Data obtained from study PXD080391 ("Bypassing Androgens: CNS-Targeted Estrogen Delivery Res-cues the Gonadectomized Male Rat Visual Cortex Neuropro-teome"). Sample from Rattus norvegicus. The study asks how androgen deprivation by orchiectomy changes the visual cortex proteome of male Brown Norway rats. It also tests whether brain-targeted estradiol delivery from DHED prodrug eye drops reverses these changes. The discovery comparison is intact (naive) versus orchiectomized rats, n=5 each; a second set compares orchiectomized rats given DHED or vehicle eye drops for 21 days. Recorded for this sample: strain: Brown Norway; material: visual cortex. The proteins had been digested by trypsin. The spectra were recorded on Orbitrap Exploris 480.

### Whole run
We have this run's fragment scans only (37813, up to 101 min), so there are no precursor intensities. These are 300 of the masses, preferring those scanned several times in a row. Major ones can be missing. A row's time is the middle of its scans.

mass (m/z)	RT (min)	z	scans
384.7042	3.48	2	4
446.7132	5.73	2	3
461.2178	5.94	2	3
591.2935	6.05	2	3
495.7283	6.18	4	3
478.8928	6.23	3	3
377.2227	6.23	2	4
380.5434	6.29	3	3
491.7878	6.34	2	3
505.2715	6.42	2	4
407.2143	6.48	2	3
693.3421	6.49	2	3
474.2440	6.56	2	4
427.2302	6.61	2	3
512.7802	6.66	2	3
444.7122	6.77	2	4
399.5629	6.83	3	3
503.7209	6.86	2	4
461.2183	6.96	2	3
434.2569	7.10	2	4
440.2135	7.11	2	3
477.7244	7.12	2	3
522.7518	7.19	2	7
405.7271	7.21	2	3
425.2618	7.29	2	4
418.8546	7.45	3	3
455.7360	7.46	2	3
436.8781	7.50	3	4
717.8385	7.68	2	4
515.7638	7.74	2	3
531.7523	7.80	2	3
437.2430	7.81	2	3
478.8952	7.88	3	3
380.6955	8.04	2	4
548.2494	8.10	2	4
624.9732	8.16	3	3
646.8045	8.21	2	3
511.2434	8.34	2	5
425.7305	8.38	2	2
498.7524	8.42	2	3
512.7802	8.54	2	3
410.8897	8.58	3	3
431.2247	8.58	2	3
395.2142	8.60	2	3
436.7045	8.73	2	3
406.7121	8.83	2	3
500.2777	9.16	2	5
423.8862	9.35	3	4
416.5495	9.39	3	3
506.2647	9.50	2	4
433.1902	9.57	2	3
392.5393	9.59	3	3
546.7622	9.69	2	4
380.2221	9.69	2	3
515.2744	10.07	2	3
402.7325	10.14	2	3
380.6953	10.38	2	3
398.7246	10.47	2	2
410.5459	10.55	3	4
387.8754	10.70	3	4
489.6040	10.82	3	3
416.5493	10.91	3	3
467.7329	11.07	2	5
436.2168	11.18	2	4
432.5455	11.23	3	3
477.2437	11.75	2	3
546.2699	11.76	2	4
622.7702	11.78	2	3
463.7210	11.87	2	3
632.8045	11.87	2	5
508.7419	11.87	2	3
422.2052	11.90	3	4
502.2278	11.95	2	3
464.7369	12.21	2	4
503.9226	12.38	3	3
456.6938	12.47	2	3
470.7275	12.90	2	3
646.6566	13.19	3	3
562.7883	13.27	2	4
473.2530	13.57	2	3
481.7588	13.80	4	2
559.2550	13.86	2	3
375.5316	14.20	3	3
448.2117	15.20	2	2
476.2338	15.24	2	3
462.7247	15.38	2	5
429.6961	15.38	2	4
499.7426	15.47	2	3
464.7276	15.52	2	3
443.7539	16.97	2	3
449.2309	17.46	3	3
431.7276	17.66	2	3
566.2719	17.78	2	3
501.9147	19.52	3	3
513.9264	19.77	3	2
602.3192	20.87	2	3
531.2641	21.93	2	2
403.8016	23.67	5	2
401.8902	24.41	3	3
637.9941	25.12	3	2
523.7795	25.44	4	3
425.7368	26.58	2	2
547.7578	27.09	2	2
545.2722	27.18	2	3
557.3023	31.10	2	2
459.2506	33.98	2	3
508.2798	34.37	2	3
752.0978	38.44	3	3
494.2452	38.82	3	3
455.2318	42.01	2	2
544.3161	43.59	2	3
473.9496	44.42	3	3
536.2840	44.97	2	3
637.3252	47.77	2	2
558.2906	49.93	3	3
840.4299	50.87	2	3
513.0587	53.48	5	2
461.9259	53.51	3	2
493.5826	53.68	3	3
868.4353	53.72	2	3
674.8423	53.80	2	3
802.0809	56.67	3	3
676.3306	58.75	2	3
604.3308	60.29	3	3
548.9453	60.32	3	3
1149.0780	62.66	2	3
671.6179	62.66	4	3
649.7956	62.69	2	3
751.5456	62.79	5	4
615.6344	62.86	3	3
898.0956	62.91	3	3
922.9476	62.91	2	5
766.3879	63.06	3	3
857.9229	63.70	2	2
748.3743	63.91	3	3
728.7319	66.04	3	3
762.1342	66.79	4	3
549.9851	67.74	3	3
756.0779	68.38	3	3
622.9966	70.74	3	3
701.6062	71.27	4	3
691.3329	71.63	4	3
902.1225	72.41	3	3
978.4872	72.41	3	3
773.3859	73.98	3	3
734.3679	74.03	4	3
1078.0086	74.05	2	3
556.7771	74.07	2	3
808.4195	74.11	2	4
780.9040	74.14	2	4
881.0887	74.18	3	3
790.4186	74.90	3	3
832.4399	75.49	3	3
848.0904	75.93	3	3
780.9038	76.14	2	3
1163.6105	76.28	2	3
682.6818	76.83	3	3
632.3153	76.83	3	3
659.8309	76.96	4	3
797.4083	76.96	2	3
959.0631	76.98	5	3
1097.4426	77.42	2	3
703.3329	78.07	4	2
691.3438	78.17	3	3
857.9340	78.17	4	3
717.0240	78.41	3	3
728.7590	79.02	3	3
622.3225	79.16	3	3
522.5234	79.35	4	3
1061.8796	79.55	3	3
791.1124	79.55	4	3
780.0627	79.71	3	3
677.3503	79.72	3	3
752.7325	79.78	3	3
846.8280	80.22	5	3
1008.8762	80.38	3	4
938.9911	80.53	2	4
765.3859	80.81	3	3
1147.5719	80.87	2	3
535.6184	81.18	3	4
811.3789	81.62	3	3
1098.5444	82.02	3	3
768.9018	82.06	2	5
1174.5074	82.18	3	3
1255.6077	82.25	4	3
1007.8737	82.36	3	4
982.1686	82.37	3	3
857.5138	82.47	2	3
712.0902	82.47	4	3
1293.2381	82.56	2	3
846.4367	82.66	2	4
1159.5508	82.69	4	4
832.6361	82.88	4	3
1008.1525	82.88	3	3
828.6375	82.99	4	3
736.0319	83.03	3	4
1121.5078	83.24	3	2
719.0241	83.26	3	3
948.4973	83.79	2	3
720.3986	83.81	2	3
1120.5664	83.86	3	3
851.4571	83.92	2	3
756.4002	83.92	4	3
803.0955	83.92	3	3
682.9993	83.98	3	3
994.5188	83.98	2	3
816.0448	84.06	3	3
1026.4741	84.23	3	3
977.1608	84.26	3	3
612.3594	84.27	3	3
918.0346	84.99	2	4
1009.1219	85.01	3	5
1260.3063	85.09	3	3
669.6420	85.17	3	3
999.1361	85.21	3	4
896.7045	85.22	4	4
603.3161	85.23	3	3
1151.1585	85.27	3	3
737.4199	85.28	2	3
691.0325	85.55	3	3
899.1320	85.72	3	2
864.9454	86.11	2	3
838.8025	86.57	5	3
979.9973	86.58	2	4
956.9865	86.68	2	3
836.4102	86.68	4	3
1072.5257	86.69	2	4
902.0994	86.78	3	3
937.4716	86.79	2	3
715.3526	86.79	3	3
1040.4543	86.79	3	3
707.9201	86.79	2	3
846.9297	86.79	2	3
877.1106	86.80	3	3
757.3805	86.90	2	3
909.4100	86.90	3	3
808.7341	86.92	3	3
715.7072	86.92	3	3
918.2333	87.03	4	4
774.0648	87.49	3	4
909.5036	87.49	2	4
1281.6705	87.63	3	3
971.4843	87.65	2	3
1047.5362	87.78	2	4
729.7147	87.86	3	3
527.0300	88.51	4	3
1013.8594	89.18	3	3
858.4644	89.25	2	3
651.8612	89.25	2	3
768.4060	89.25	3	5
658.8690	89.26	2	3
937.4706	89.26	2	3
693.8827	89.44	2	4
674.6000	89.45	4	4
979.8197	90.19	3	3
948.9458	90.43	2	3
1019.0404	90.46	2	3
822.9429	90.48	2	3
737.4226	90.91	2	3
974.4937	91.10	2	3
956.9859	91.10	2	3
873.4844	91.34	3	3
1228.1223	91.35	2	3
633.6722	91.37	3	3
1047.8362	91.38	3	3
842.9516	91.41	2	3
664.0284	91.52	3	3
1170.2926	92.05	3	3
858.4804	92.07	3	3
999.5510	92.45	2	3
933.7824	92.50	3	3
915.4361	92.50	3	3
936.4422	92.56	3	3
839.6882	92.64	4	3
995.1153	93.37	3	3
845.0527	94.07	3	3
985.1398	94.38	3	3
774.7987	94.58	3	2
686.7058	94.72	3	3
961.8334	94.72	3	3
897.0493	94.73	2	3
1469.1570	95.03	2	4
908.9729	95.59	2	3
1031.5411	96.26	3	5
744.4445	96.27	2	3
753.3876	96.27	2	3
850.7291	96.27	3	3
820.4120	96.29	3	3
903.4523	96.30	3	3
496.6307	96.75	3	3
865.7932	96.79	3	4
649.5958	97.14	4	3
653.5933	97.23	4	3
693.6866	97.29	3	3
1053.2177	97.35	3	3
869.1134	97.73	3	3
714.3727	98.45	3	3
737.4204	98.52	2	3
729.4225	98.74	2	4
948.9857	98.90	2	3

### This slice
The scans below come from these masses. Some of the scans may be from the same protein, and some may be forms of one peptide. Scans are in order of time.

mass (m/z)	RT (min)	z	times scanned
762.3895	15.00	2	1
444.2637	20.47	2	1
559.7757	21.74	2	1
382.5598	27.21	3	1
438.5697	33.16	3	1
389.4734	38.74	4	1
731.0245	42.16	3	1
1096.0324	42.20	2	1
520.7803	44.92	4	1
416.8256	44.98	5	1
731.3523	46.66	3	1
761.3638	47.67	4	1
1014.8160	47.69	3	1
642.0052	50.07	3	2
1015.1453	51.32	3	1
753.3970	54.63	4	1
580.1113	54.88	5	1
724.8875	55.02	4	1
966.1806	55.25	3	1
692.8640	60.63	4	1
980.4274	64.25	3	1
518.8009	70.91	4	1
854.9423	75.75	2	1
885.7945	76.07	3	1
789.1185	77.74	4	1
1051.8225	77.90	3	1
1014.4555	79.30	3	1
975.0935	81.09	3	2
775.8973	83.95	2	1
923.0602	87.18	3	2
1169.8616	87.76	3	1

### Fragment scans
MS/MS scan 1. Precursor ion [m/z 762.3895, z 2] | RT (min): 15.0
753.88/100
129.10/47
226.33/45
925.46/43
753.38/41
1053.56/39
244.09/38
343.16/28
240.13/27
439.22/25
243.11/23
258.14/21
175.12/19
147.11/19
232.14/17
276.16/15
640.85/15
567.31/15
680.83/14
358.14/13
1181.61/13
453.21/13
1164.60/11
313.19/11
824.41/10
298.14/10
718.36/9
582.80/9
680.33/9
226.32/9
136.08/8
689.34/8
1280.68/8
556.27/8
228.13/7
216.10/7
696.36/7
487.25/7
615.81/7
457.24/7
Assignment: QDVQKTQEKYEK
Match confidence: 99%
Fragment assignments:
| m/z | ion |
|---|---|
| 147.11 | y1 +K |
| 276.16 | y2 +E |
| 439.22 | y3 +Y |
| 567.31 | y4 +K |
| 696.36 | y5 +E |
| 824.41 | y6 +Q |
| 925.46 | y7 +T |
| 1053.56 | y8 +K |
| 1181.61 | y9 +Q |
| 1280.68 | y10 +V |
| 640.85 | y10²⁺ |
| 244.09 | b2 +QD |
| 343.16 | b3 +V |
| 689.34 | b11²⁺ |
| 129.10 | y1-H2O |
| 258.14 | y2-H2O |
| 582.80 | y9-NH3²⁺ |
| 453.21 | b4-H2O |
| 615.81 | b10-H2O²⁺ |
| 680.33 | b11-H2O²⁺ |
| 216.10 | a2 |
| 753.38 | precursor-H2O²⁺ |
| 753.88 | precursor-NH3²⁺ |
| 228.13 | VQ internal |
| 487.25 | KTQE internal |
| 136.08 | imm. Y |
| 680.83 | b11-H2O²⁺ iso1 |

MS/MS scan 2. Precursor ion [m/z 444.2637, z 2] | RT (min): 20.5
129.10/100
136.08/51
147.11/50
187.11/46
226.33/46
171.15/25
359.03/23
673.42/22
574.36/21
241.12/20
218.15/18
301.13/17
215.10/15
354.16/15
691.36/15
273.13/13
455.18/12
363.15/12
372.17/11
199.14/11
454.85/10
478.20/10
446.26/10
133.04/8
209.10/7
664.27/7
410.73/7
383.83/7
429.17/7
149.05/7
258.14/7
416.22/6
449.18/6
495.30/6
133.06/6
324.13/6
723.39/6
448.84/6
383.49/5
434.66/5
Assignment: DVVKEVAK
Match confidence: 99%
Fragment assignments:
| m/z | ion |
|---|---|
| 147.11 | y1 +K |
| 218.15 | y2 +A |
| 446.26 | y4 +EV |
| 574.36 | y5 +K |
| 673.42 | y6 +V |
| 215.10 | b2 +DV |
| 129.10 | y1-H2O |
| 187.11 | a2 |

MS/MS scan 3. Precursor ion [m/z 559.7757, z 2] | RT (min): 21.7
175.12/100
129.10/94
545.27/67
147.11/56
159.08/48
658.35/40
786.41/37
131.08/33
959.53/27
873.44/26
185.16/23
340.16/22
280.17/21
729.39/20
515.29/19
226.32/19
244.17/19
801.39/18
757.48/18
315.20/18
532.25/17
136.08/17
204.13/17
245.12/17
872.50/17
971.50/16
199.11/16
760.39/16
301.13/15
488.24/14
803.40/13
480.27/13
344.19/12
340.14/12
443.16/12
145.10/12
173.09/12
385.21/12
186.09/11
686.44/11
Assignment: TGSSGALGPSER
Match confidence: 99%
Fragment assignments:
| m/z | ion |
|---|---|
| 175.12 | y1 +R |
| 488.24 | y4 +PSE |
| 545.27 | y5 +G |
| 658.35 | y6 +L |
| 729.39 | y7 +A |
| 786.41 | y8 +G |
| 873.44 | y9 +S |
| 159.08 | b2 +TG |
| 131.08 | a2 |

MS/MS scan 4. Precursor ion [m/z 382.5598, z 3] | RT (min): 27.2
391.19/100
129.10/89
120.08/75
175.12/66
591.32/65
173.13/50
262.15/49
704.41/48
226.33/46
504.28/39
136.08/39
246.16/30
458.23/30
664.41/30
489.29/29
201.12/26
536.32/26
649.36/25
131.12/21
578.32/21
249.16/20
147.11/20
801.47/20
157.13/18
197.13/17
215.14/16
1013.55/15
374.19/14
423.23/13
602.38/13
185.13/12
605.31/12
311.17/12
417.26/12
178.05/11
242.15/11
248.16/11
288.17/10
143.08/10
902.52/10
Assignment: IQSILSSGGKR
Match confidence: 99%
Fragment assignments:
| m/z | ion |
|---|---|
| 175.12 | y1 +R |
| 417.26 | y4 +GGK |
| 591.32 | y6 +SS |
| 704.41 | y7 +L |
| 242.15 | b2 +IQ |
| 311.17 | b3-H2O |

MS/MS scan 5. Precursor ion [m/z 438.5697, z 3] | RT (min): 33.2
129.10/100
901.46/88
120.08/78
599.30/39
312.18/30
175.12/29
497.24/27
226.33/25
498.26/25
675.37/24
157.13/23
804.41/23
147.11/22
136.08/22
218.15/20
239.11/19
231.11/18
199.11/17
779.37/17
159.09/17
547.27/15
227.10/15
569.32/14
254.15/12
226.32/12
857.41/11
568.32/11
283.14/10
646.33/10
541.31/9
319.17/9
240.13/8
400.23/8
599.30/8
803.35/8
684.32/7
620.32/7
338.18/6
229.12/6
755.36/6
Assignment: EGILPEKAEEAK
Match confidence: 99%
Fragment assignments:
| m/z | ion |
|---|---|
| 147.11 | y1 +K |
| 218.15 | y2 +A |
| 547.27 | y5 +AEE |
| 675.37 | y6 +K |
| 338.18 | y6²⁺ |
| 804.41 | y7 +E |
| 901.46 | y8 +P |
| 129.10 | y1-H2O |
| 684.32 | PEKAEE internal |

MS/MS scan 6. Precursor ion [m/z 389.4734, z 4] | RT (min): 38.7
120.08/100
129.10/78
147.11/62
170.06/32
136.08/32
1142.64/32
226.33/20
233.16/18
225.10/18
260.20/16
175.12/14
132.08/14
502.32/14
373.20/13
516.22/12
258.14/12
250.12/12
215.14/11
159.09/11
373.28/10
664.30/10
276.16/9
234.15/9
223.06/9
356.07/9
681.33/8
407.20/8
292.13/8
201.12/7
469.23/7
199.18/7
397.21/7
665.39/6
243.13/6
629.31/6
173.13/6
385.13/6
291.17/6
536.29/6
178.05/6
Assignment: EGILPEKAEEAKLK
Match confidence: 60%
Alternatives: something else (confidence 40%)
Fragment assignments:
| m/z | ion |
|---|---|
| 147.11 | y1 +K |
| 260.20 | y2 +L |
| 1142.64 | y10 |
| 129.10 | y1-H2O |

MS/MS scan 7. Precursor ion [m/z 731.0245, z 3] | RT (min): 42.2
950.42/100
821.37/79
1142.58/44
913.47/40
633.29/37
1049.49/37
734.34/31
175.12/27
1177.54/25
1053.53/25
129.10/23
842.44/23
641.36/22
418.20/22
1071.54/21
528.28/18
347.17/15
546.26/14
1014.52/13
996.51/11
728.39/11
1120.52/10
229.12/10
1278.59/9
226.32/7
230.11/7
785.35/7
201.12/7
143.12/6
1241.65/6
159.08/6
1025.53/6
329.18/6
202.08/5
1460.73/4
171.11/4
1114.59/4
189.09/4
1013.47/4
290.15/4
Assignment: KAEGAALSNATGAVESTSQAGDR
Match confidence: 99%
Fragment assignments:
| m/z | ion |
|---|---|
| 175.12 | y1 +R |
| 290.15 | y2 +D |
| 347.17 | y3 +G |
| 418.20 | y4 +A |
| 546.26 | y5 +Q |
| 633.29 | y6 +S |
| 734.34 | y7 +T |
| 821.37 | y8 +S |
| 950.42 | y9 +E |
| 1049.49 | y10 +V |
| 1120.52 | y11 +A |
| 1177.54 | y12 +G |
| 1278.59 | y13 +T |
| 329.18 | b3 +KAE |
| 528.28 | b6 +GAA |
| 641.36 | b7 +L |
| 728.39 | b8 +S |
| 842.44 | b9 +N |
| 913.47 | b10 +A |
| 1014.52 | b11 +T |
| 1071.54 | b12 +G |
| 1142.58 | b13 +A |
| 1241.65 | b14 +V |
| 996.51 | b11-H2O |
| 1053.53 | b12-H2O |
| 1114.59 | a13 |
| 143.12 | AV-CO internal |
| 159.08 | TG internal |
| 171.11 | AV internal |
| 189.09 | ST internal |
| 201.12 | LS internal |
| 202.08 | SN internal |
| 229.12 | VE internal |
| 230.11 | ATG internal |

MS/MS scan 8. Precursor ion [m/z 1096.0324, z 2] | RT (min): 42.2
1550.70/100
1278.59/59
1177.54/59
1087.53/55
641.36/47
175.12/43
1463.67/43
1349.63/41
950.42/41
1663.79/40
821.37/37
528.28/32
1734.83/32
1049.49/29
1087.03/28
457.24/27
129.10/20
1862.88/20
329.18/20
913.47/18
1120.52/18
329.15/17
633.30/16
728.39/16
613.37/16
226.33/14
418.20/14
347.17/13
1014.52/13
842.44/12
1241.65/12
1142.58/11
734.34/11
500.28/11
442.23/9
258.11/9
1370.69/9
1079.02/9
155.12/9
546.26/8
Same neutral mass as scan 7, at another charge and at about the same time. Shared peaks include scan 7's y6, y7, y8, y9, y10, y11, y12 and y13.
Assignment: KAEGAALSNATGAVESTSQAGDR
Match confidence: 99%
Fragment assignments:
| m/z | ion |
|---|---|
| 175.12 | y1 +R |
| 347.17 | y3 +GD |
| 418.20 | y4 +A |
| 546.26 | y5 +Q |
| 633.30 | y6 +S |
| 734.34 | y7 +T |
| 821.37 | y8 +S |
| 950.42 | y9 +E |
| 1049.49 | y10 +V |
| 1120.52 | y11 +A |
| 1177.54 | y12 +G |
| 1278.59 | y13 +T |
| 1349.63 | y14 +A |
| 1463.67 | y15 +N |
| 1550.70 | y16 +S |
| 1663.79 | y17 +L |
| 1734.83 | y18 +A |
| 1862.88 | y20 +GA |
| 329.18 | b3 +KAE |
| 457.24 | b5 +GA |
| 528.28 | b6 +A |
| 641.36 | b7 +L |
| 728.39 | b8 +S |
| 842.44 | b9 +N |
| 913.47 | b10 +A |
| 1014.52 | b11 +T |
| 1142.58 | b13 +GA |
| 1241.65 | b14 +V |
| 1370.69 | b15 +E |
| 500.28 | a6 |
| 613.37 | a7 |
| 1087.03 | precursor-H2O²⁺ |
| 1087.53 | precursor-NH3²⁺ |
| 258.11 | AEG internal |
| 329.15 | AEGA internal |

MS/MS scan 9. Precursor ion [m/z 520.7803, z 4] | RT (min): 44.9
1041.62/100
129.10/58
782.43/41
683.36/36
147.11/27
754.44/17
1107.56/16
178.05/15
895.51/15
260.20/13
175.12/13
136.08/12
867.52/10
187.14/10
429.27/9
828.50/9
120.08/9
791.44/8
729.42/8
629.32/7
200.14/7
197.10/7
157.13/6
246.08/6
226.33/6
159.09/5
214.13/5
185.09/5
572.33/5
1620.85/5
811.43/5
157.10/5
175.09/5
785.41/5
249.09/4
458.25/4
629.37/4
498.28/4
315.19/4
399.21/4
Assignment: AKYPSLGQKPGGSDFLMKR
Match confidence: 60%
Alternatives: something else (confidence 40%)
Fragment assignments:
| m/z | ion |
|---|---|
| 175.12 | y1 +R |
| 1107.56 | y10 |
| 1620.85 | y15 |
| 200.14 | b2 +AK |
| 120.08 | imm. F |
| 136.08 | imm. Y |

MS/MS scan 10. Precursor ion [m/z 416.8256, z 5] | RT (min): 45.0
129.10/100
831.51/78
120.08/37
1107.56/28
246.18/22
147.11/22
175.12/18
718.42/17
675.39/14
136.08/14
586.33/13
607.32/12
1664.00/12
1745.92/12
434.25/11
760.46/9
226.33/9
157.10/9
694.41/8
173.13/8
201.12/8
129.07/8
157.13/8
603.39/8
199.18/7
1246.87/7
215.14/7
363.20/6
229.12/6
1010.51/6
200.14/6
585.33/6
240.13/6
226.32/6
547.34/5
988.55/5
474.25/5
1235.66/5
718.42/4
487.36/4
Assignment: AKYPSLGQKPGGSDFLMKR
Match confidence: 99%
Fragment assignments:
| m/z | ion |
|---|---|
| 175.12 | y1 +R |
| 434.25 | y3 +MK |
| 547.34 | y4 +L |
| 694.41 | y5 +F |
| 1010.51 | y9 |
| 1107.56 | y10 +P |
| 1235.66 | y11 +K |
| 474.25 | y13³⁺ +GQ |
| 200.14 | b2 +AK |
| 363.20 | b3 +Y |
| 120.08 | imm. F |
| 136.08 | imm. Y |

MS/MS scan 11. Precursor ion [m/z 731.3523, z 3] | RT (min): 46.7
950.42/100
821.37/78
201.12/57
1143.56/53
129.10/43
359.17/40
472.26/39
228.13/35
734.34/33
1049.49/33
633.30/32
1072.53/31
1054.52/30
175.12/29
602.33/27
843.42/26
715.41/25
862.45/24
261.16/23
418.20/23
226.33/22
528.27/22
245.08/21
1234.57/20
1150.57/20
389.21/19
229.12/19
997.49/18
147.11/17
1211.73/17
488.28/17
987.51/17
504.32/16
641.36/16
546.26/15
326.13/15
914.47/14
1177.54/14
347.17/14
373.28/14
Compared with scan 7, the neutral mass is about 0.98 Da heavier. Shared peaks include that scan's y4, y5, y6, y7, y8, y9, y10 and y12. Moved by the same mass: scan 7's b9 to 843.42, b12 to 1072.53, b13 to 1143.56.
Assignment: KAEGAALSN[+0.9840]ATGAVESTSQAGDR
Match confidence: 98%
Fragment assignments:
| m/z | ion |
|---|---|
| 175.12 | y1 +R |
| 347.17 | y3 +GD |
| 418.20 | y4 +A |
| 546.26 | y5 +Q |
| 633.30 | y6 +S |
| 734.34 | y7 +T |
| 821.37 | y8 +S |
| 950.42 | y9 +E |
| 1049.49 | y10 +V |
| 1177.54 | y12 +GA |
| 641.36 | b7 |
| 843.42 | b9 +SN[+0.9840] |
| 1072.53 | b12 +ATG |
| 1143.56 | b13 +A |
| 997.49 | b11-H2O |
| 1054.52 | b12-H2O |
| 201.12 | LS internal |
| 228.13 | GAV internal |
| 229.12 | VE internal |

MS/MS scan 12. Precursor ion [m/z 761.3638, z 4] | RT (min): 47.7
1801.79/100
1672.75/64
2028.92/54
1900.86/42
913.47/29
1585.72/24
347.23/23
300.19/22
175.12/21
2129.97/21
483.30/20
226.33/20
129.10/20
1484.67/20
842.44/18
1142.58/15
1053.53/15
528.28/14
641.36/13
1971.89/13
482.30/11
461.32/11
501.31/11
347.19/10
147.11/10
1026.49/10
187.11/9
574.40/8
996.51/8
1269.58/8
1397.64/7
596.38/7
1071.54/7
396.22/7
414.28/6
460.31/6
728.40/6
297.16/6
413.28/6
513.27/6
Relative to scan 7, the neutral mass is about 851.37 Da heavier. Recurring here: scan 7's b6, b7, b8, b9, b10, b12, b13 and y1. Moved by the same mass: scan 7's y4 to 1269.58 (y12 here), y5 to 1397.64 (y13 here), y6 to 1484.67 (y14 here), y7 to 1585.72 (y15 here), y8 to 1672.75 (y16 here).
Assignment: KAEGAALSNATGAVESTSQAGDRGSVSSYDR
Match confidence: 99%
Fragment assignments:
| m/z | ion |
|---|---|
| 175.12 | y1 +R |
| 1026.49 | y9 |
| 1269.58 | y12 +AGD |
| 1397.64 | y13 +Q |
| 1484.67 | y14 +S |
| 1585.72 | y15 +T |
| 1672.75 | y16 +S |
| 1801.79 | y17 +E |
| 1900.86 | y18 +V |
| 1971.89 | y19 +A |
| 2028.92 | y20 +G |
| 2129.97 | y21 +T |
| 528.28 | b6 |
| 641.36 | b7 +L |
| 728.40 | b8 +S |
| 842.44 | b9 +N |
| 913.47 | b10 +A |
| 1071.54 | b12 +TG |
| 1142.58 | b13 +A |
| 996.51 | b11-H2O |
| 1053.53 | b12-H2O |
| 187.11 | SV internal |

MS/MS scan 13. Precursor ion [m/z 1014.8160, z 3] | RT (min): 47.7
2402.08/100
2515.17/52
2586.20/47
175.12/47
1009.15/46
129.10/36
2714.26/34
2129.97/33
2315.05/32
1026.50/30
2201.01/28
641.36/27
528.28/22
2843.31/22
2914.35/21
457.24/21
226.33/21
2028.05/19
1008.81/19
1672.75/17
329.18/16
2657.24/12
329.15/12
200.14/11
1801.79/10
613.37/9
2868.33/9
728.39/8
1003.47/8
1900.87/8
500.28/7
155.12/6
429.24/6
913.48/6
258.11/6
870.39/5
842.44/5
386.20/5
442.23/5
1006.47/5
The same neutral mass as scan 12, at another charge and at about the same time. The peaks in common include scan 12's b9, b10, y1, y9, y16, y17, y18 and y21.
Assignment: KAEGAALSNATGAVESTSQAGDRGSVSSYDR
Match confidence: 99%
Fragment assignments:
| m/z | ion |
|---|---|
| 175.12 | y1 +R |
| 870.39 | y8 |
| 1026.50 | y9 +R |
| 1672.75 | y16 |
| 1801.79 | y17 +E |
| 1900.87 | y18 +V |
| 2129.97 | y21 +TGA |
| 2201.01 | y22 +A |
| 2315.05 | y23 +N |
| 2402.08 | y24 +S |
| 2515.17 | y25 +L |
| 2586.20 | y26 +A |
| 2657.24 | y27 +A |
| 2714.26 | y28 +G |
| 2843.31 | y29 +E |
| 2914.35 | y30 +A |
| 200.14 | b2 +KA |
| 329.18 | b3 +E |
| 386.20 | b4 +G |
| 457.24 | b5 +A |
| 528.28 | b6 +A |
| 641.36 | b7 +L |
| 728.39 | b8 +S |
| 842.44 | b9 +N |
| 913.48 | b10 +A |
| 2868.33 | b30 |
| 429.24 | a5 |
| 500.28 | a6 |
| 613.37 | a7 |
| 1008.81 | precursor-H2O³⁺ |
| 1009.15 | precursor-NH3³⁺ |
| 258.11 | AEG internal |
| 329.15 | AEGA internal |

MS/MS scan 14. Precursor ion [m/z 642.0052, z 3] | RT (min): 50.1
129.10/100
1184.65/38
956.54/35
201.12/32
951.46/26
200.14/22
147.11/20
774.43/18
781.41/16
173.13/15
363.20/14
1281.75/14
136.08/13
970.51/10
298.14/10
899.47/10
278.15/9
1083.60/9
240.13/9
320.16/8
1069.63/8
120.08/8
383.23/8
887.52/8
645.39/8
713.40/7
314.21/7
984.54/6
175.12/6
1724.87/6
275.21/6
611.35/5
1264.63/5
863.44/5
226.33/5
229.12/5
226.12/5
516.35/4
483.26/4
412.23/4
Compared with scan 10, this peptide measures about 156.10 Da lighter. Shared peaks include that scan's b2 and b3. Shifted by that mass: scan 10's y3 to 278.15 (y2 here), y10 to 951.46 (y9 here).
Assignment: AKYPSLGQKPGGSDFLMK
Match confidence: 90%
Fragment assignments:
| m/z | ion |
|---|---|
| 147.11 | y1 +K |
| 278.15 | y2 +M |
| 951.46 | y9 |
| 1264.63 | y12 +GQK |
| 781.41 | y15²⁺ +PSL |
| 1724.87 | y16 +Y |
| 200.14 | b2 +AK |
| 363.20 | b3 +Y |
| 1184.65 | b12 |
| 129.10 | y1-H2O |
| 483.26 | PSLGQ internal |
| 611.35 | PSLGQK internal |
| 120.08 | imm. F |
| 136.08 | imm. Y |

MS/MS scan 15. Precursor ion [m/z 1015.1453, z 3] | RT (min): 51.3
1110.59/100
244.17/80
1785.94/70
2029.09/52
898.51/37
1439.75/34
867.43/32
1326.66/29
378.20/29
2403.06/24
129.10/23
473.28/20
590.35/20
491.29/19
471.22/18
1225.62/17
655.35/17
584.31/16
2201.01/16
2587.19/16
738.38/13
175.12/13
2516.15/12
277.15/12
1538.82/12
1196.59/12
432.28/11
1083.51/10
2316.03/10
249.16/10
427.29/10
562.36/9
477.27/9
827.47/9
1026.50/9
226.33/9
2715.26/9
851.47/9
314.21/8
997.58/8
Relative to scan 13, the neutral mass is about 0.99 Da heavier. The peaks in common include scan 13's y1, y9 and y22. Moved by the same mass: that scan's y23 to 2316.03, y24 to 2403.06, y25 to 2516.15, y26 to 2587.19, y28 to 2715.26.
Assignment: KAEGAALSN[+0.9840]ATGAVESTSQAGDRGSVSSYDR
Match confidence: 55%
Alternatives: KAEGAALSNATGAVESTSQ[+0.9840]AGDRGSVSSYDR (confidence 15%); something else (confidence 30%)
Fragment assignments for the leading candidate:
| m/z | ion |
|---|---|
| 175.12 | y1 +R |
| 1026.50 | y9 |
| 2201.01 | y22 |
| 2316.03 | y23 +N[+0.9840] |
| 2403.06 | y24 +S |
| 2516.15 | y25 +L |
| 2587.19 | y26 +A |
| 2715.26 | y28 +GA |

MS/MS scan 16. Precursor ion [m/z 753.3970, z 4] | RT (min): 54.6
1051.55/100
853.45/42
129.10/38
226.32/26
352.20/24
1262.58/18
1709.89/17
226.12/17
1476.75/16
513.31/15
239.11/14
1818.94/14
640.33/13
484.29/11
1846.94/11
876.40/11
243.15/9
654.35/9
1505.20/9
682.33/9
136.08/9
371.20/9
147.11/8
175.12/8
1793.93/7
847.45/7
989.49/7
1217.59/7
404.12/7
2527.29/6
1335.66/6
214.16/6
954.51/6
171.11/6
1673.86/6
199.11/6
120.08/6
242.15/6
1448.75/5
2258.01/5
Assignment: NKQLPSAGADKNLVTGDHIPTPQDLPQR
Match confidence: 90%
Fragment assignments:
| m/z | ion |
|---|---|
| 175.12 | y1 +R |
| 513.31 | y4 +LPQ |
| 853.45 | y7 +PQD |
| 954.51 | y8 +T |
| 1051.55 | y9 +P |
| 1673.86 | y15 |
| 2527.29 | y24 |
| 243.15 | b2 +NK |
| 371.20 | b3 +Q |
| 484.29 | b4 +L |
| 1709.89 | b17 |
| 1846.94 | b18 +H |
| 226.12 | b2-NH3 |
| 1818.94 | a18 |
| 171.11 | PT-CO internal |
| 199.11 | PT internal |
| 214.16 | QL-CO internal |
| 242.15 | QL internal |

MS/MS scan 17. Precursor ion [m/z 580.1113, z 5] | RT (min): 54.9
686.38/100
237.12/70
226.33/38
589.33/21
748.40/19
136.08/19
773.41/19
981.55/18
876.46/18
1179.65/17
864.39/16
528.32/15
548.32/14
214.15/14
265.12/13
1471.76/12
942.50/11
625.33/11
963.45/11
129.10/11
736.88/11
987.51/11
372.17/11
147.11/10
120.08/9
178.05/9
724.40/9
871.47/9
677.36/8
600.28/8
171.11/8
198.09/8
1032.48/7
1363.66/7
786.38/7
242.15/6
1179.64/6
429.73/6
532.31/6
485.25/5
Assignment: QLPSAGADKNLVTGDHIPTPQDLPQRK
Match confidence: 60%
Alternatives: something else (confidence 40%)
Fragment assignments:
| m/z | ion |
|---|---|
| 147.11 | y1 +K |
| 528.32 | y4 +PQR |
| 981.55 | y8 |
| 1179.64 | y10 +PT |
| 242.15 | b2 +QL |
| 625.33 | b7 |
| 129.10 | y1-H2O |
| 214.15 | a2 |
Probably co-isolated: TYFSHIDVSPGSAQVK/3 at m/z 579.29, with b2 265.12, y5 532.31, y6 589.33, y7 686.38, y8 773.41, b7 864.39, b8 963.45, y10 987.51, y14 1471.76

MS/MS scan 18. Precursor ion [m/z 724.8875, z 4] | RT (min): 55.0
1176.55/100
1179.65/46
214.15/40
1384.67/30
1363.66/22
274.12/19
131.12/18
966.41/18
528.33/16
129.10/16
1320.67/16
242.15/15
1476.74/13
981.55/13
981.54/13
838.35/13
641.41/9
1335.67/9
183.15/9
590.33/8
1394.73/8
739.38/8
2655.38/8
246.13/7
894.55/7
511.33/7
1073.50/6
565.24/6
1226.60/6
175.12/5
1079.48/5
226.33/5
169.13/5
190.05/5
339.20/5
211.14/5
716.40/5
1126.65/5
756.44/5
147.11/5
Assignment: QLPSAGADKNLVTGDHIPTPQDLPQRK
Match confidence: 90%
Fragment assignments:
| m/z | ion |
|---|---|
| 147.11 | y1 +K |
| 528.33 | y4 +PQR |
| 641.41 | y5 +L |
| 756.44 | y6 +D |
| 981.55 | y8 +PQ |
| 1179.65 | y10 +PT |
| 590.33 | y10²⁺ |
| 2655.38 | y25 |
| 242.15 | b2 +QL |
| 339.20 | b3 +P |
| 129.10 | y1-H2O |
| 214.15 | a2 |

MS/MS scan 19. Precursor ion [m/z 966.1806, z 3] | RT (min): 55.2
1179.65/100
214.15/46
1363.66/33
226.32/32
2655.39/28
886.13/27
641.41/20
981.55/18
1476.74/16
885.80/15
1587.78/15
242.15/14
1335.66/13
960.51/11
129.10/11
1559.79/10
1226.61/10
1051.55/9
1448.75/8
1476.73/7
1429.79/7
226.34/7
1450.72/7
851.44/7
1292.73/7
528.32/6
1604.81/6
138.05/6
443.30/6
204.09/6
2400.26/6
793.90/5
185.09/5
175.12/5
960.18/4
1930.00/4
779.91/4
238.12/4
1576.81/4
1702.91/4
Same neutral mass as scan 18, in a different charge state and at about the same time. Shared peaks include scan 18's b2, y4, y5, y8, y10 and y25.
Assignment: QLPSAGADKNLVTGDHIPTPQDLPQRK
Match confidence: 90%
Fragment assignments:
| m/z | ion |
|---|---|
| 528.32 | y4 |
| 641.41 | y5 +L |
| 981.55 | y8 +PQD |
| 1179.65 | y10 +PT |
| 1292.73 | y11 +I |
| 1429.79 | y12 +H |
| 2400.26 | y22 |
| 2655.39 | y25 +PSA |
| 885.80 | y25³⁺ |
| 242.15 | b2 +QL |
| 1604.81 | b16 |
| 129.10 | y1-H2O |
| 1450.72 | b15-NH3 |
| 1587.78 | b16-NH3 |
| 793.90 | b16-H2O²⁺ |
| 214.15 | a2 |
| 1576.81 | a16 |
| 960.18 | precursor-H2O³⁺ |
| 960.51 | precursor-NH3³⁺ |
| 185.09 | PS internal |
| 886.13 | y25³⁺ iso1 |

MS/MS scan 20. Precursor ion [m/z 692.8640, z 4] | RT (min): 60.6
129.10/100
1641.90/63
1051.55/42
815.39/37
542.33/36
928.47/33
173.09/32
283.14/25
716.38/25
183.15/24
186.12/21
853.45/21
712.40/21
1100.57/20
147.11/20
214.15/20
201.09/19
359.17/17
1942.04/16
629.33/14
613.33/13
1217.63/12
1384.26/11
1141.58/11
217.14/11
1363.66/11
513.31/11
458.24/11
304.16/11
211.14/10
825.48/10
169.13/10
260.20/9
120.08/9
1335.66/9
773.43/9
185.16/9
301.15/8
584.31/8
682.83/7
Relative to scan 19, the neutral mass is about 128.09 Da lighter. Shifted by that mass: scan 19's y5 to 513.31 (y4 here), y8 to 853.45 (y7 here), y10 to 1051.55 (y9 here).
Assignment: QLPSAGADKNLVTGDHIPTPQDLPQR
Match confidence: 60%
Alternatives: something else (confidence 40%)
Fragment assignments:
| m/z | ion |
|---|---|
| 513.31 | y4 |
| 853.45 | y7 +PQD |
| 1051.55 | y9 +PT |
| 214.15 | a2 |

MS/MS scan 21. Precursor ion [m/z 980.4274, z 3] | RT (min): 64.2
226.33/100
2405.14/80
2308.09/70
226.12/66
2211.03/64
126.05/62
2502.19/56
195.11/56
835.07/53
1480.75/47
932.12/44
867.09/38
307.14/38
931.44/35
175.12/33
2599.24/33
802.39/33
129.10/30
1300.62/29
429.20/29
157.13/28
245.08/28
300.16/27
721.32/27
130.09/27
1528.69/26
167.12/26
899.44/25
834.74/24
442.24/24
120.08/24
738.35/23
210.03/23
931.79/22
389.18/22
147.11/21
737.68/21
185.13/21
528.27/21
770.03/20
Assignment: TTPQYM[+15.9949]EGMEQVFEQC[+57.0215]QQFEEKR
Match confidence: 35%
Alternatives: TTPQYMEGM[+15.9949]EQVFEQC[+57.0215]QQFEEKR (confidence 20%); something else (confidence 45%)
Fragment assignments for the leading candidate:
| m/z | ion |
|---|---|
| 175.12 | y1 +R |
| 1528.69 | y11 |
| 300.16 | b3 +TTP |
| 120.08 | imm. F |
Probably co-isolated: ALDEVTSSQPPPPPPPPPPAQEAQESAPRLDGEEVC[+57.0215]K/4 at m/z 980.23, with y1 147.11, b2 185.13, y2 307.14, b4 429.20, b5 528.27, y6 721.32, b9 931.44, y20 2211.03, y21 2308.09, y22 2405.14, y23 2502.19, y24 2599.24

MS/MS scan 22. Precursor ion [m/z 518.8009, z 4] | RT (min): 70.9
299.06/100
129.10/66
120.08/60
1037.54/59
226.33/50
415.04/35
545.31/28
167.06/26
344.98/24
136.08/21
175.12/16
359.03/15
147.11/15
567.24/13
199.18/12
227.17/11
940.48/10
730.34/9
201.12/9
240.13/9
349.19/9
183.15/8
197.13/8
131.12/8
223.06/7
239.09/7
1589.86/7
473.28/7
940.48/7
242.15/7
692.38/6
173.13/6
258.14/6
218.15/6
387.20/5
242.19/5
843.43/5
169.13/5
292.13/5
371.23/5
Assignment: IQLKPTSIEKEIFPVMAK
Match confidence: 90%
Fragment assignments:
| m/z | ion |
|---|---|
| 147.11 | y1 +K |
| 218.15 | y2 +A |
| 349.19 | y3 +M |
| 545.31 | y5 +PV |
| 692.38 | y6 +F |
| 1589.86 | y14 |
| 242.15 | b2 +IQ |
| 129.10 | y1-H2O |
| 201.12 | y2-NH3 |
| 371.23 | IEK internal |
| 120.08 | imm. F |

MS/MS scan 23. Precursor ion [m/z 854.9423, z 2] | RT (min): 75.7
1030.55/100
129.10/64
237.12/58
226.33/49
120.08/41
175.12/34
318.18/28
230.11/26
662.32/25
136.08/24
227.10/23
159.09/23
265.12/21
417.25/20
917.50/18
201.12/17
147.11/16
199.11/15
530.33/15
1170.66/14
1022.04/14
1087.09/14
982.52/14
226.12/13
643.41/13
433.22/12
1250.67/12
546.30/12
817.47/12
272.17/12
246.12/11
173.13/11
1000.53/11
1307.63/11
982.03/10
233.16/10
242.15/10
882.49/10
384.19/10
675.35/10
Assignment: unidentified

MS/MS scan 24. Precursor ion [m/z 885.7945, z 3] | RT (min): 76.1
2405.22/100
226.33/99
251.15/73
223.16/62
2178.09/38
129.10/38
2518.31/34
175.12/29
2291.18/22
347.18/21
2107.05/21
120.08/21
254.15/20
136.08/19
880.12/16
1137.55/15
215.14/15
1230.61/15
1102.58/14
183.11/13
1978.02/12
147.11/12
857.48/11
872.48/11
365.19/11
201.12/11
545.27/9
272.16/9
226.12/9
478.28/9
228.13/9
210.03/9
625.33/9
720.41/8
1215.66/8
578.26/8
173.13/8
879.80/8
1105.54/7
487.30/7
Assignment: HLNLAENSSYIHVYRELEQAIR
Match confidence: 90%
Fragment assignments:
| m/z | ion |
|---|---|
| 175.12 | y1 +R |
| 487.30 | y4 +QAI |
| 1978.02 | y16 |
| 2107.05 | y17 +E |
| 2178.09 | y18 +A |
| 2291.18 | y19 +L |
| 2405.22 | y20 +N |
| 2518.31 | y21 +L |
| 251.15 | b2 +HL |
| 365.19 | b3 +N |
| 478.28 | b4 +L |
| 347.18 | b3-H2O |
| 223.16 | a2 |
| 879.80 | precursor-H2O³⁺ |
| 880.12 | precursor-NH3³⁺ |
| 228.13 | LN internal |
| 136.08 | imm. Y |

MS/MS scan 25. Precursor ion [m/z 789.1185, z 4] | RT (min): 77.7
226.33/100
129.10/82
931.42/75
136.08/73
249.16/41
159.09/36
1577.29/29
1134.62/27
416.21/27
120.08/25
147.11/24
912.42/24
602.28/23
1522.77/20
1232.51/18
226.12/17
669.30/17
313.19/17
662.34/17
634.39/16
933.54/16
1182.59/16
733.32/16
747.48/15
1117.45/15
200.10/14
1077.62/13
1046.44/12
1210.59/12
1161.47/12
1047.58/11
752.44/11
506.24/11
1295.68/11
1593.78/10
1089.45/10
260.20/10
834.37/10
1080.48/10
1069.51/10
Assignment: STSGPGMPMNWPQFEEWNPDLPHTAAKK
Match confidence: 60%
Alternatives: something else (confidence 40%)
Fragment assignments:
| m/z | ion |
|---|---|
| 147.11 | y1 +K |
| 752.44 | y7 |
| 1077.62 | y10 +PDL |
| 129.10 | y1-H2O |
| 120.08 | imm. F |
| 159.09 | imm. W |
Probably co-isolated: IYDM[+15.9949]DKDGYISNGELFQVLK/3 at m/z 788.72, with y2 260.20, y5 634.39, y6 747.48, y8 933.54, y9 1047.58, b9 1117.45, y10 1134.62

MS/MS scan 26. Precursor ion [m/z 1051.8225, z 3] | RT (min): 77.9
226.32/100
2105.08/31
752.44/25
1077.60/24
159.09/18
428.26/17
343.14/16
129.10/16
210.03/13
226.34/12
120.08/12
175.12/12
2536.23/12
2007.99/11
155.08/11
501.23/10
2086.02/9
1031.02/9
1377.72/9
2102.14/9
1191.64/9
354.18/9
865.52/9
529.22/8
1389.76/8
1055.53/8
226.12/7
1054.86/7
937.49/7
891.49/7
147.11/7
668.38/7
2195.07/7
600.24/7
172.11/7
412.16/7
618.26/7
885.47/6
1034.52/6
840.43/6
Assignment: STSGPGMPMNWPQFEEWNPDLPHTAAKK
Match confidence: 90%
Fragment assignments:
| m/z | ion |
|---|---|
| 147.11 | y1 +K |
| 752.44 | y7 |
| 865.52 | y8 +L |
| 1077.60 | y10 +PD |
| 1191.64 | y11 +N |
| 1377.72 | y12 +W |
| 2007.99 | y17 |
| 2536.23 | y21 |
| 618.26 | b7 |
| 129.10 | y1-H2O |
| 600.24 | b7-H2O |
| 343.14 | PMN internal |
| 529.22 | PMNW internal |
| 120.08 | imm. F |
| 159.09 | imm. W |

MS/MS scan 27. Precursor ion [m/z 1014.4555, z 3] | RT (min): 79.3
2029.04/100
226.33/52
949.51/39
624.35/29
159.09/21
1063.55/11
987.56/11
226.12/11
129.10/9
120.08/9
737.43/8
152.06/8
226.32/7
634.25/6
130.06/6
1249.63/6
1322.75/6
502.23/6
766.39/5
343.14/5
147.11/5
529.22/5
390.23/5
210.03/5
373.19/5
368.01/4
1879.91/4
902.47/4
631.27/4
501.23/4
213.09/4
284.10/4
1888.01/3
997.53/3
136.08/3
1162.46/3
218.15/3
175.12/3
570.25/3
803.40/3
Assignment: STSGPGM[+15.9949]PMNWPQFEEWNPDLPHTAAK
Match confidence: 85%
Alternatives: something else (confidence 15%)
Fragment assignments:
| m/z | ion |
|---|---|
| 147.11 | y1 +K |
| 218.15 | y2 +A |
| 390.23 | y4 +TA |
| 624.35 | y6 +PH |
| 737.43 | y7 +L |
| 949.51 | y9 +PD |
| 1063.55 | y10 +N |
| 1249.63 | y11 +W |
| 1879.91 | y16 |
| 634.25 | b7 |
| 1162.46 | b11 |
| 129.10 | y1-H2O |
| 570.25 | b7-CH4SO |
| 343.14 | PMN internal |
| 373.19 | PQF internal |
| 502.23 | PQFE internal |
| 529.22 | PMNW internal |
| 631.27 | PQFEE internal |
| 120.08 | imm. F |
| 159.09 | imm. W |

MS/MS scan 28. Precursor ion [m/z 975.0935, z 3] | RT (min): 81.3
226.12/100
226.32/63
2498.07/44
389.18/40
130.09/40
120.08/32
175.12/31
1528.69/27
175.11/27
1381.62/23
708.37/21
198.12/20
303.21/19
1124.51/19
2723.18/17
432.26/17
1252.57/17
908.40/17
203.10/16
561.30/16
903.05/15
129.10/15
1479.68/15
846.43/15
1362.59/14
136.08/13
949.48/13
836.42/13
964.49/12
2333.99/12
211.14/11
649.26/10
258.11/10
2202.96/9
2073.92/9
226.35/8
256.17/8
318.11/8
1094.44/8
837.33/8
Assignment: TTPQYMEGMEQVFEQC[+57.0215]QQFEEKR
Match confidence: 99%
Fragment assignments:
| m/z | ion |
|---|---|
| 175.12 | y1 +R |
| 303.21 | y2 +K |
| 432.26 | y3 +E |
| 561.30 | y4 +E |
| 708.37 | y5 +F |
| 836.42 | y6 +Q |
| 964.49 | y7 +Q |
| 1124.51 | y8 +C[+57.0215] |
| 1252.57 | y9 +Q |
| 1381.62 | y10 +E |
| 1528.69 | y11 +F |
| 203.10 | b2 +TT |
| 175.11 | a2 |
| 318.11 | MEG internal |
| 389.18 | PQY internal |
| 649.26 | PQYME internal |
| 120.08 | imm. F |
| 136.08 | imm. Y |

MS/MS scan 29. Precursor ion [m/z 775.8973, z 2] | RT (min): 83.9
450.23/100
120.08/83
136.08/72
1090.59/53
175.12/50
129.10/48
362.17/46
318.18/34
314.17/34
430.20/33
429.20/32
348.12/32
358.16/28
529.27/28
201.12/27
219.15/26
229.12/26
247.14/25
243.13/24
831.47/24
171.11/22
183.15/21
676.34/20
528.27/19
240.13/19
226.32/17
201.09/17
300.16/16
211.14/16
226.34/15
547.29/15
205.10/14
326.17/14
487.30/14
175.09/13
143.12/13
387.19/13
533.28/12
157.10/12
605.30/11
Assignment: TMDLPFLETNTLR
Match confidence: 90%
Fragment assignments:
| m/z | ion |
|---|---|
| 175.12 | y1 +R |
| 1090.59 | y9 |
| 348.12 | b3 +TMD |
| 205.10 | a2 |
| 326.17 | DLP internal |
| 120.08 | imm. F |

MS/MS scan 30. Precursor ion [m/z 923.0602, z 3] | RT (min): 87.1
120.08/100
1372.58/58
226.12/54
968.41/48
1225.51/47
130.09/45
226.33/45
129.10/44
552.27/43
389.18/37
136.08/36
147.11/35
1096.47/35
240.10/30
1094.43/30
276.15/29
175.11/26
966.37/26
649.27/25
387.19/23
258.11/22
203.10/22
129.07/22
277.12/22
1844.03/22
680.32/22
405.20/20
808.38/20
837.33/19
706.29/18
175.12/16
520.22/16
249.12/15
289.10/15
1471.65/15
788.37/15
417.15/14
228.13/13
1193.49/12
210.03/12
Compared with scan 28, the neutral mass is about 156.10 Da lighter. Recurring here: that scan's b2. Shifted by that mass: that scan's y2 to 147.11 (y1 here), y3 to 276.15 (y2 here), y5 to 552.27 (y4 here), y6 to 680.32 (y5 here), y7 to 808.38 (y6 here).
Assignment: TTPQYMEGMEQVFEQC[+57.0215]QQFEEK
Match confidence: 99%
Fragment assignments:
| m/z | ion |
|---|---|
| 147.11 | y1 +K |
| 276.15 | y2 +E |
| 552.27 | y4 +FE |
| 680.32 | y5 +Q |
| 808.38 | y6 +Q |
| 968.41 | y7 +C[+57.0215] |
| 1096.47 | y8 +Q |
| 1225.51 | y9 +E |
| 1372.58 | y10 +F |
| 1471.65 | y11 +V |
| 203.10 | b2 +TT |
| 129.10 | y1-H2O |
| 130.09 | y1-NH3 |
| 387.19 | y3-H2O |
| 175.11 | a2 |
| 226.12 | PQ internal |
| 228.13 | QV internal |
| 240.10 | EQ-H2O internal |
| 249.12 | FE-CO internal |
| 258.11 | EQ internal |
| 277.12 | FE internal |
| 289.10 | QC[+57.0215] internal |
| 389.18 | PQY internal |
| 417.15 | QC[+57.0215]Q internal |
| 520.22 | PQYM internal |
| 649.27 | PQYME internal |
| 120.08 | imm. F |
| 136.08 | imm. Y |

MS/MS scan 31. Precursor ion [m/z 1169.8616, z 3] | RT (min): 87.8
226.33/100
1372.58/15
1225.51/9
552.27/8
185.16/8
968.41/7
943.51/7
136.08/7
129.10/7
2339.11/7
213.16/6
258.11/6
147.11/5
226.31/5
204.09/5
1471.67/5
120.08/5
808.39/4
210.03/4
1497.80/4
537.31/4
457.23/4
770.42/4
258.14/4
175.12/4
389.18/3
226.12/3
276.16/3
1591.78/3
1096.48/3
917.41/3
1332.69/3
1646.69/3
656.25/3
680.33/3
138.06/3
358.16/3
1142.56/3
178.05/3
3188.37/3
Compared with scan 30, the neutral mass is about 740.40 Da heavier. Recurring here: scan 30's y4, y5, y6, y7, y8, y9, y10 and y11. Moved by the same mass: that scan's b2 to 943.51 (b9 here).
Assignment: VLEDVGKTTPQYMEGMEQVFEQC[+57.0215]QQFEEK
Match confidence: 99%
Fragment assignments:
| m/z | ion |
|---|---|
| 147.11 | y1 +K |
| 276.16 | y2 +E |
| 552.27 | y4 +FE |
| 680.33 | y5 +Q |
| 808.39 | y6 +Q |
| 968.41 | y7 +C[+57.0215] |
| 1096.48 | y8 +Q |
| 1225.51 | y9 +E |
| 1372.58 | y10 +F |
| 1471.67 | y11 +V |
| 213.16 | b2 +VL |
| 457.23 | b4 +ED |
| 943.51 | b9 |
| 1591.78 | b14 |
| 129.10 | y1-H2O |
| 258.14 | y2-H2O |
| 185.16 | a2 |
| 358.16 | LED internal |
| 389.18 | PQY internal |
| 120.08 | imm. F |
| 136.08 | imm. Y |

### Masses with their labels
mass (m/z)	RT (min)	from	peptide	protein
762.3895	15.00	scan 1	QDVQKTQEKYEK	Pacsin1
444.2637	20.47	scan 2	DVVKEVAK	Psma3
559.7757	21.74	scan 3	TGSSGALGPSER	Ppp1r12c
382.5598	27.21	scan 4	IQSILSSGGKR	Gm2a
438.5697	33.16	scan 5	EGILPEKAEEAK	Ensa
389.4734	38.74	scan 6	EGILPEKAEEAKLK (uncertain)	Ensa, if the peptide is right
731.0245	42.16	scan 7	KAEGAALSNATGAVESTSQAGDR	Pacsin1
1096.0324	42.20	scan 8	KAEGAALSNATGAVESTSQAGDR	Pacsin1
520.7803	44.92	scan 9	AKYPSLGQKPGGSDFLMKR (uncertain)	Ensa, if the peptide is right
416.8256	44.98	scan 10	AKYPSLGQKPGGSDFLMKR	Ensa
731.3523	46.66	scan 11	KAEGAALSN[+0.9840]ATGAVESTSQAGDR	Pacsin1
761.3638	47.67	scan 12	KAEGAALSNATGAVESTSQAGDRGSVSSYDR	Pacsin1
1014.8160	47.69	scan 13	KAEGAALSNATGAVESTSQAGDRGSVSSYDR	Pacsin1
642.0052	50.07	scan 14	AKYPSLGQKPGGSDFLMK	Ensa
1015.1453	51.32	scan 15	KAEGAALSN[+0.9840]ATGAVESTSQAGDRGSVSSYDR (uncertain)	Pacsin1, if the peptide is right
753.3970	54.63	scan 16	NKQLPSAGADKNLVTGDHIPTPQDLPQR	Ensa
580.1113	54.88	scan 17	QLPSAGADKNLVTGDHIPTPQDLPQRK (uncertain)	Ensa, if the peptide is right
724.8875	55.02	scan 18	QLPSAGADKNLVTGDHIPTPQDLPQRK	Ensa
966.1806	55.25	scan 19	QLPSAGADKNLVTGDHIPTPQDLPQRK	Ensa
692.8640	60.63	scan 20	QLPSAGADKNLVTGDHIPTPQDLPQR (uncertain)	Ensa, if the peptide is right
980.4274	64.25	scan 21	TTPQYM[+15.9949]EGMEQVFEQC[+57.0215]QQFEEKR (only a guess)	Pacsin1, if the peptide is right
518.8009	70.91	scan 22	IQLKPTSIEKEIFPVMAK	Gmppb
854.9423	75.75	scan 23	unknown	-
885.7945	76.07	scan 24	HLNLAENSSYIHVYRELEQAIR	Pacsin1
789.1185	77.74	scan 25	STSGPGMPMNWPQFEEWNPDLPHTAAKK (uncertain)	Pacsin1, if the peptide is right
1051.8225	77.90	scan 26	STSGPGMPMNWPQFEEWNPDLPHTAAKK	Pacsin1
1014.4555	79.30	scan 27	STSGPGM[+15.9949]PMNWPQFEEWNPDLPHTAAK	Pacsin1
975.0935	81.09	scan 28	TTPQYMEGMEQVFEQC[+57.0215]QQFEEKR	Pacsin1
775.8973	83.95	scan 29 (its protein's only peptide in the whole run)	TMDLPFLETNTLR	Plcg1 (rests on one peptide)
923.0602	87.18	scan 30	TTPQYMEGMEQVFEQC[+57.0215]QQFEEK	Pacsin1
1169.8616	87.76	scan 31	VLEDVGKTTPQYMEGMEQVFEQC[+57.0215]QQFEEK	Pacsin1

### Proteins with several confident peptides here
- Scans 1, 7, 8, 11, 12, 13, 24, 26, 27, 28, 30 and 31: 9 peptides of Protein kinase C and casein kinase substrate in neurons protein 1 (Pacsin1, Q9Z0W5). These scans cover residues 197-238, 252-273, 286-313 and 319-349 of its 441 residues. Scans 15, 21 and 25 may belong here too.
- Scans 5, 10, 14, 16, 18 and 19: 5 peptides of Alpha-endosulfine (Ensa, P60841). These scans cover residues 25-36, 39-57 and 79-107 of its 121 residues. Scans 6, 9, 17 and 20 may belong here too.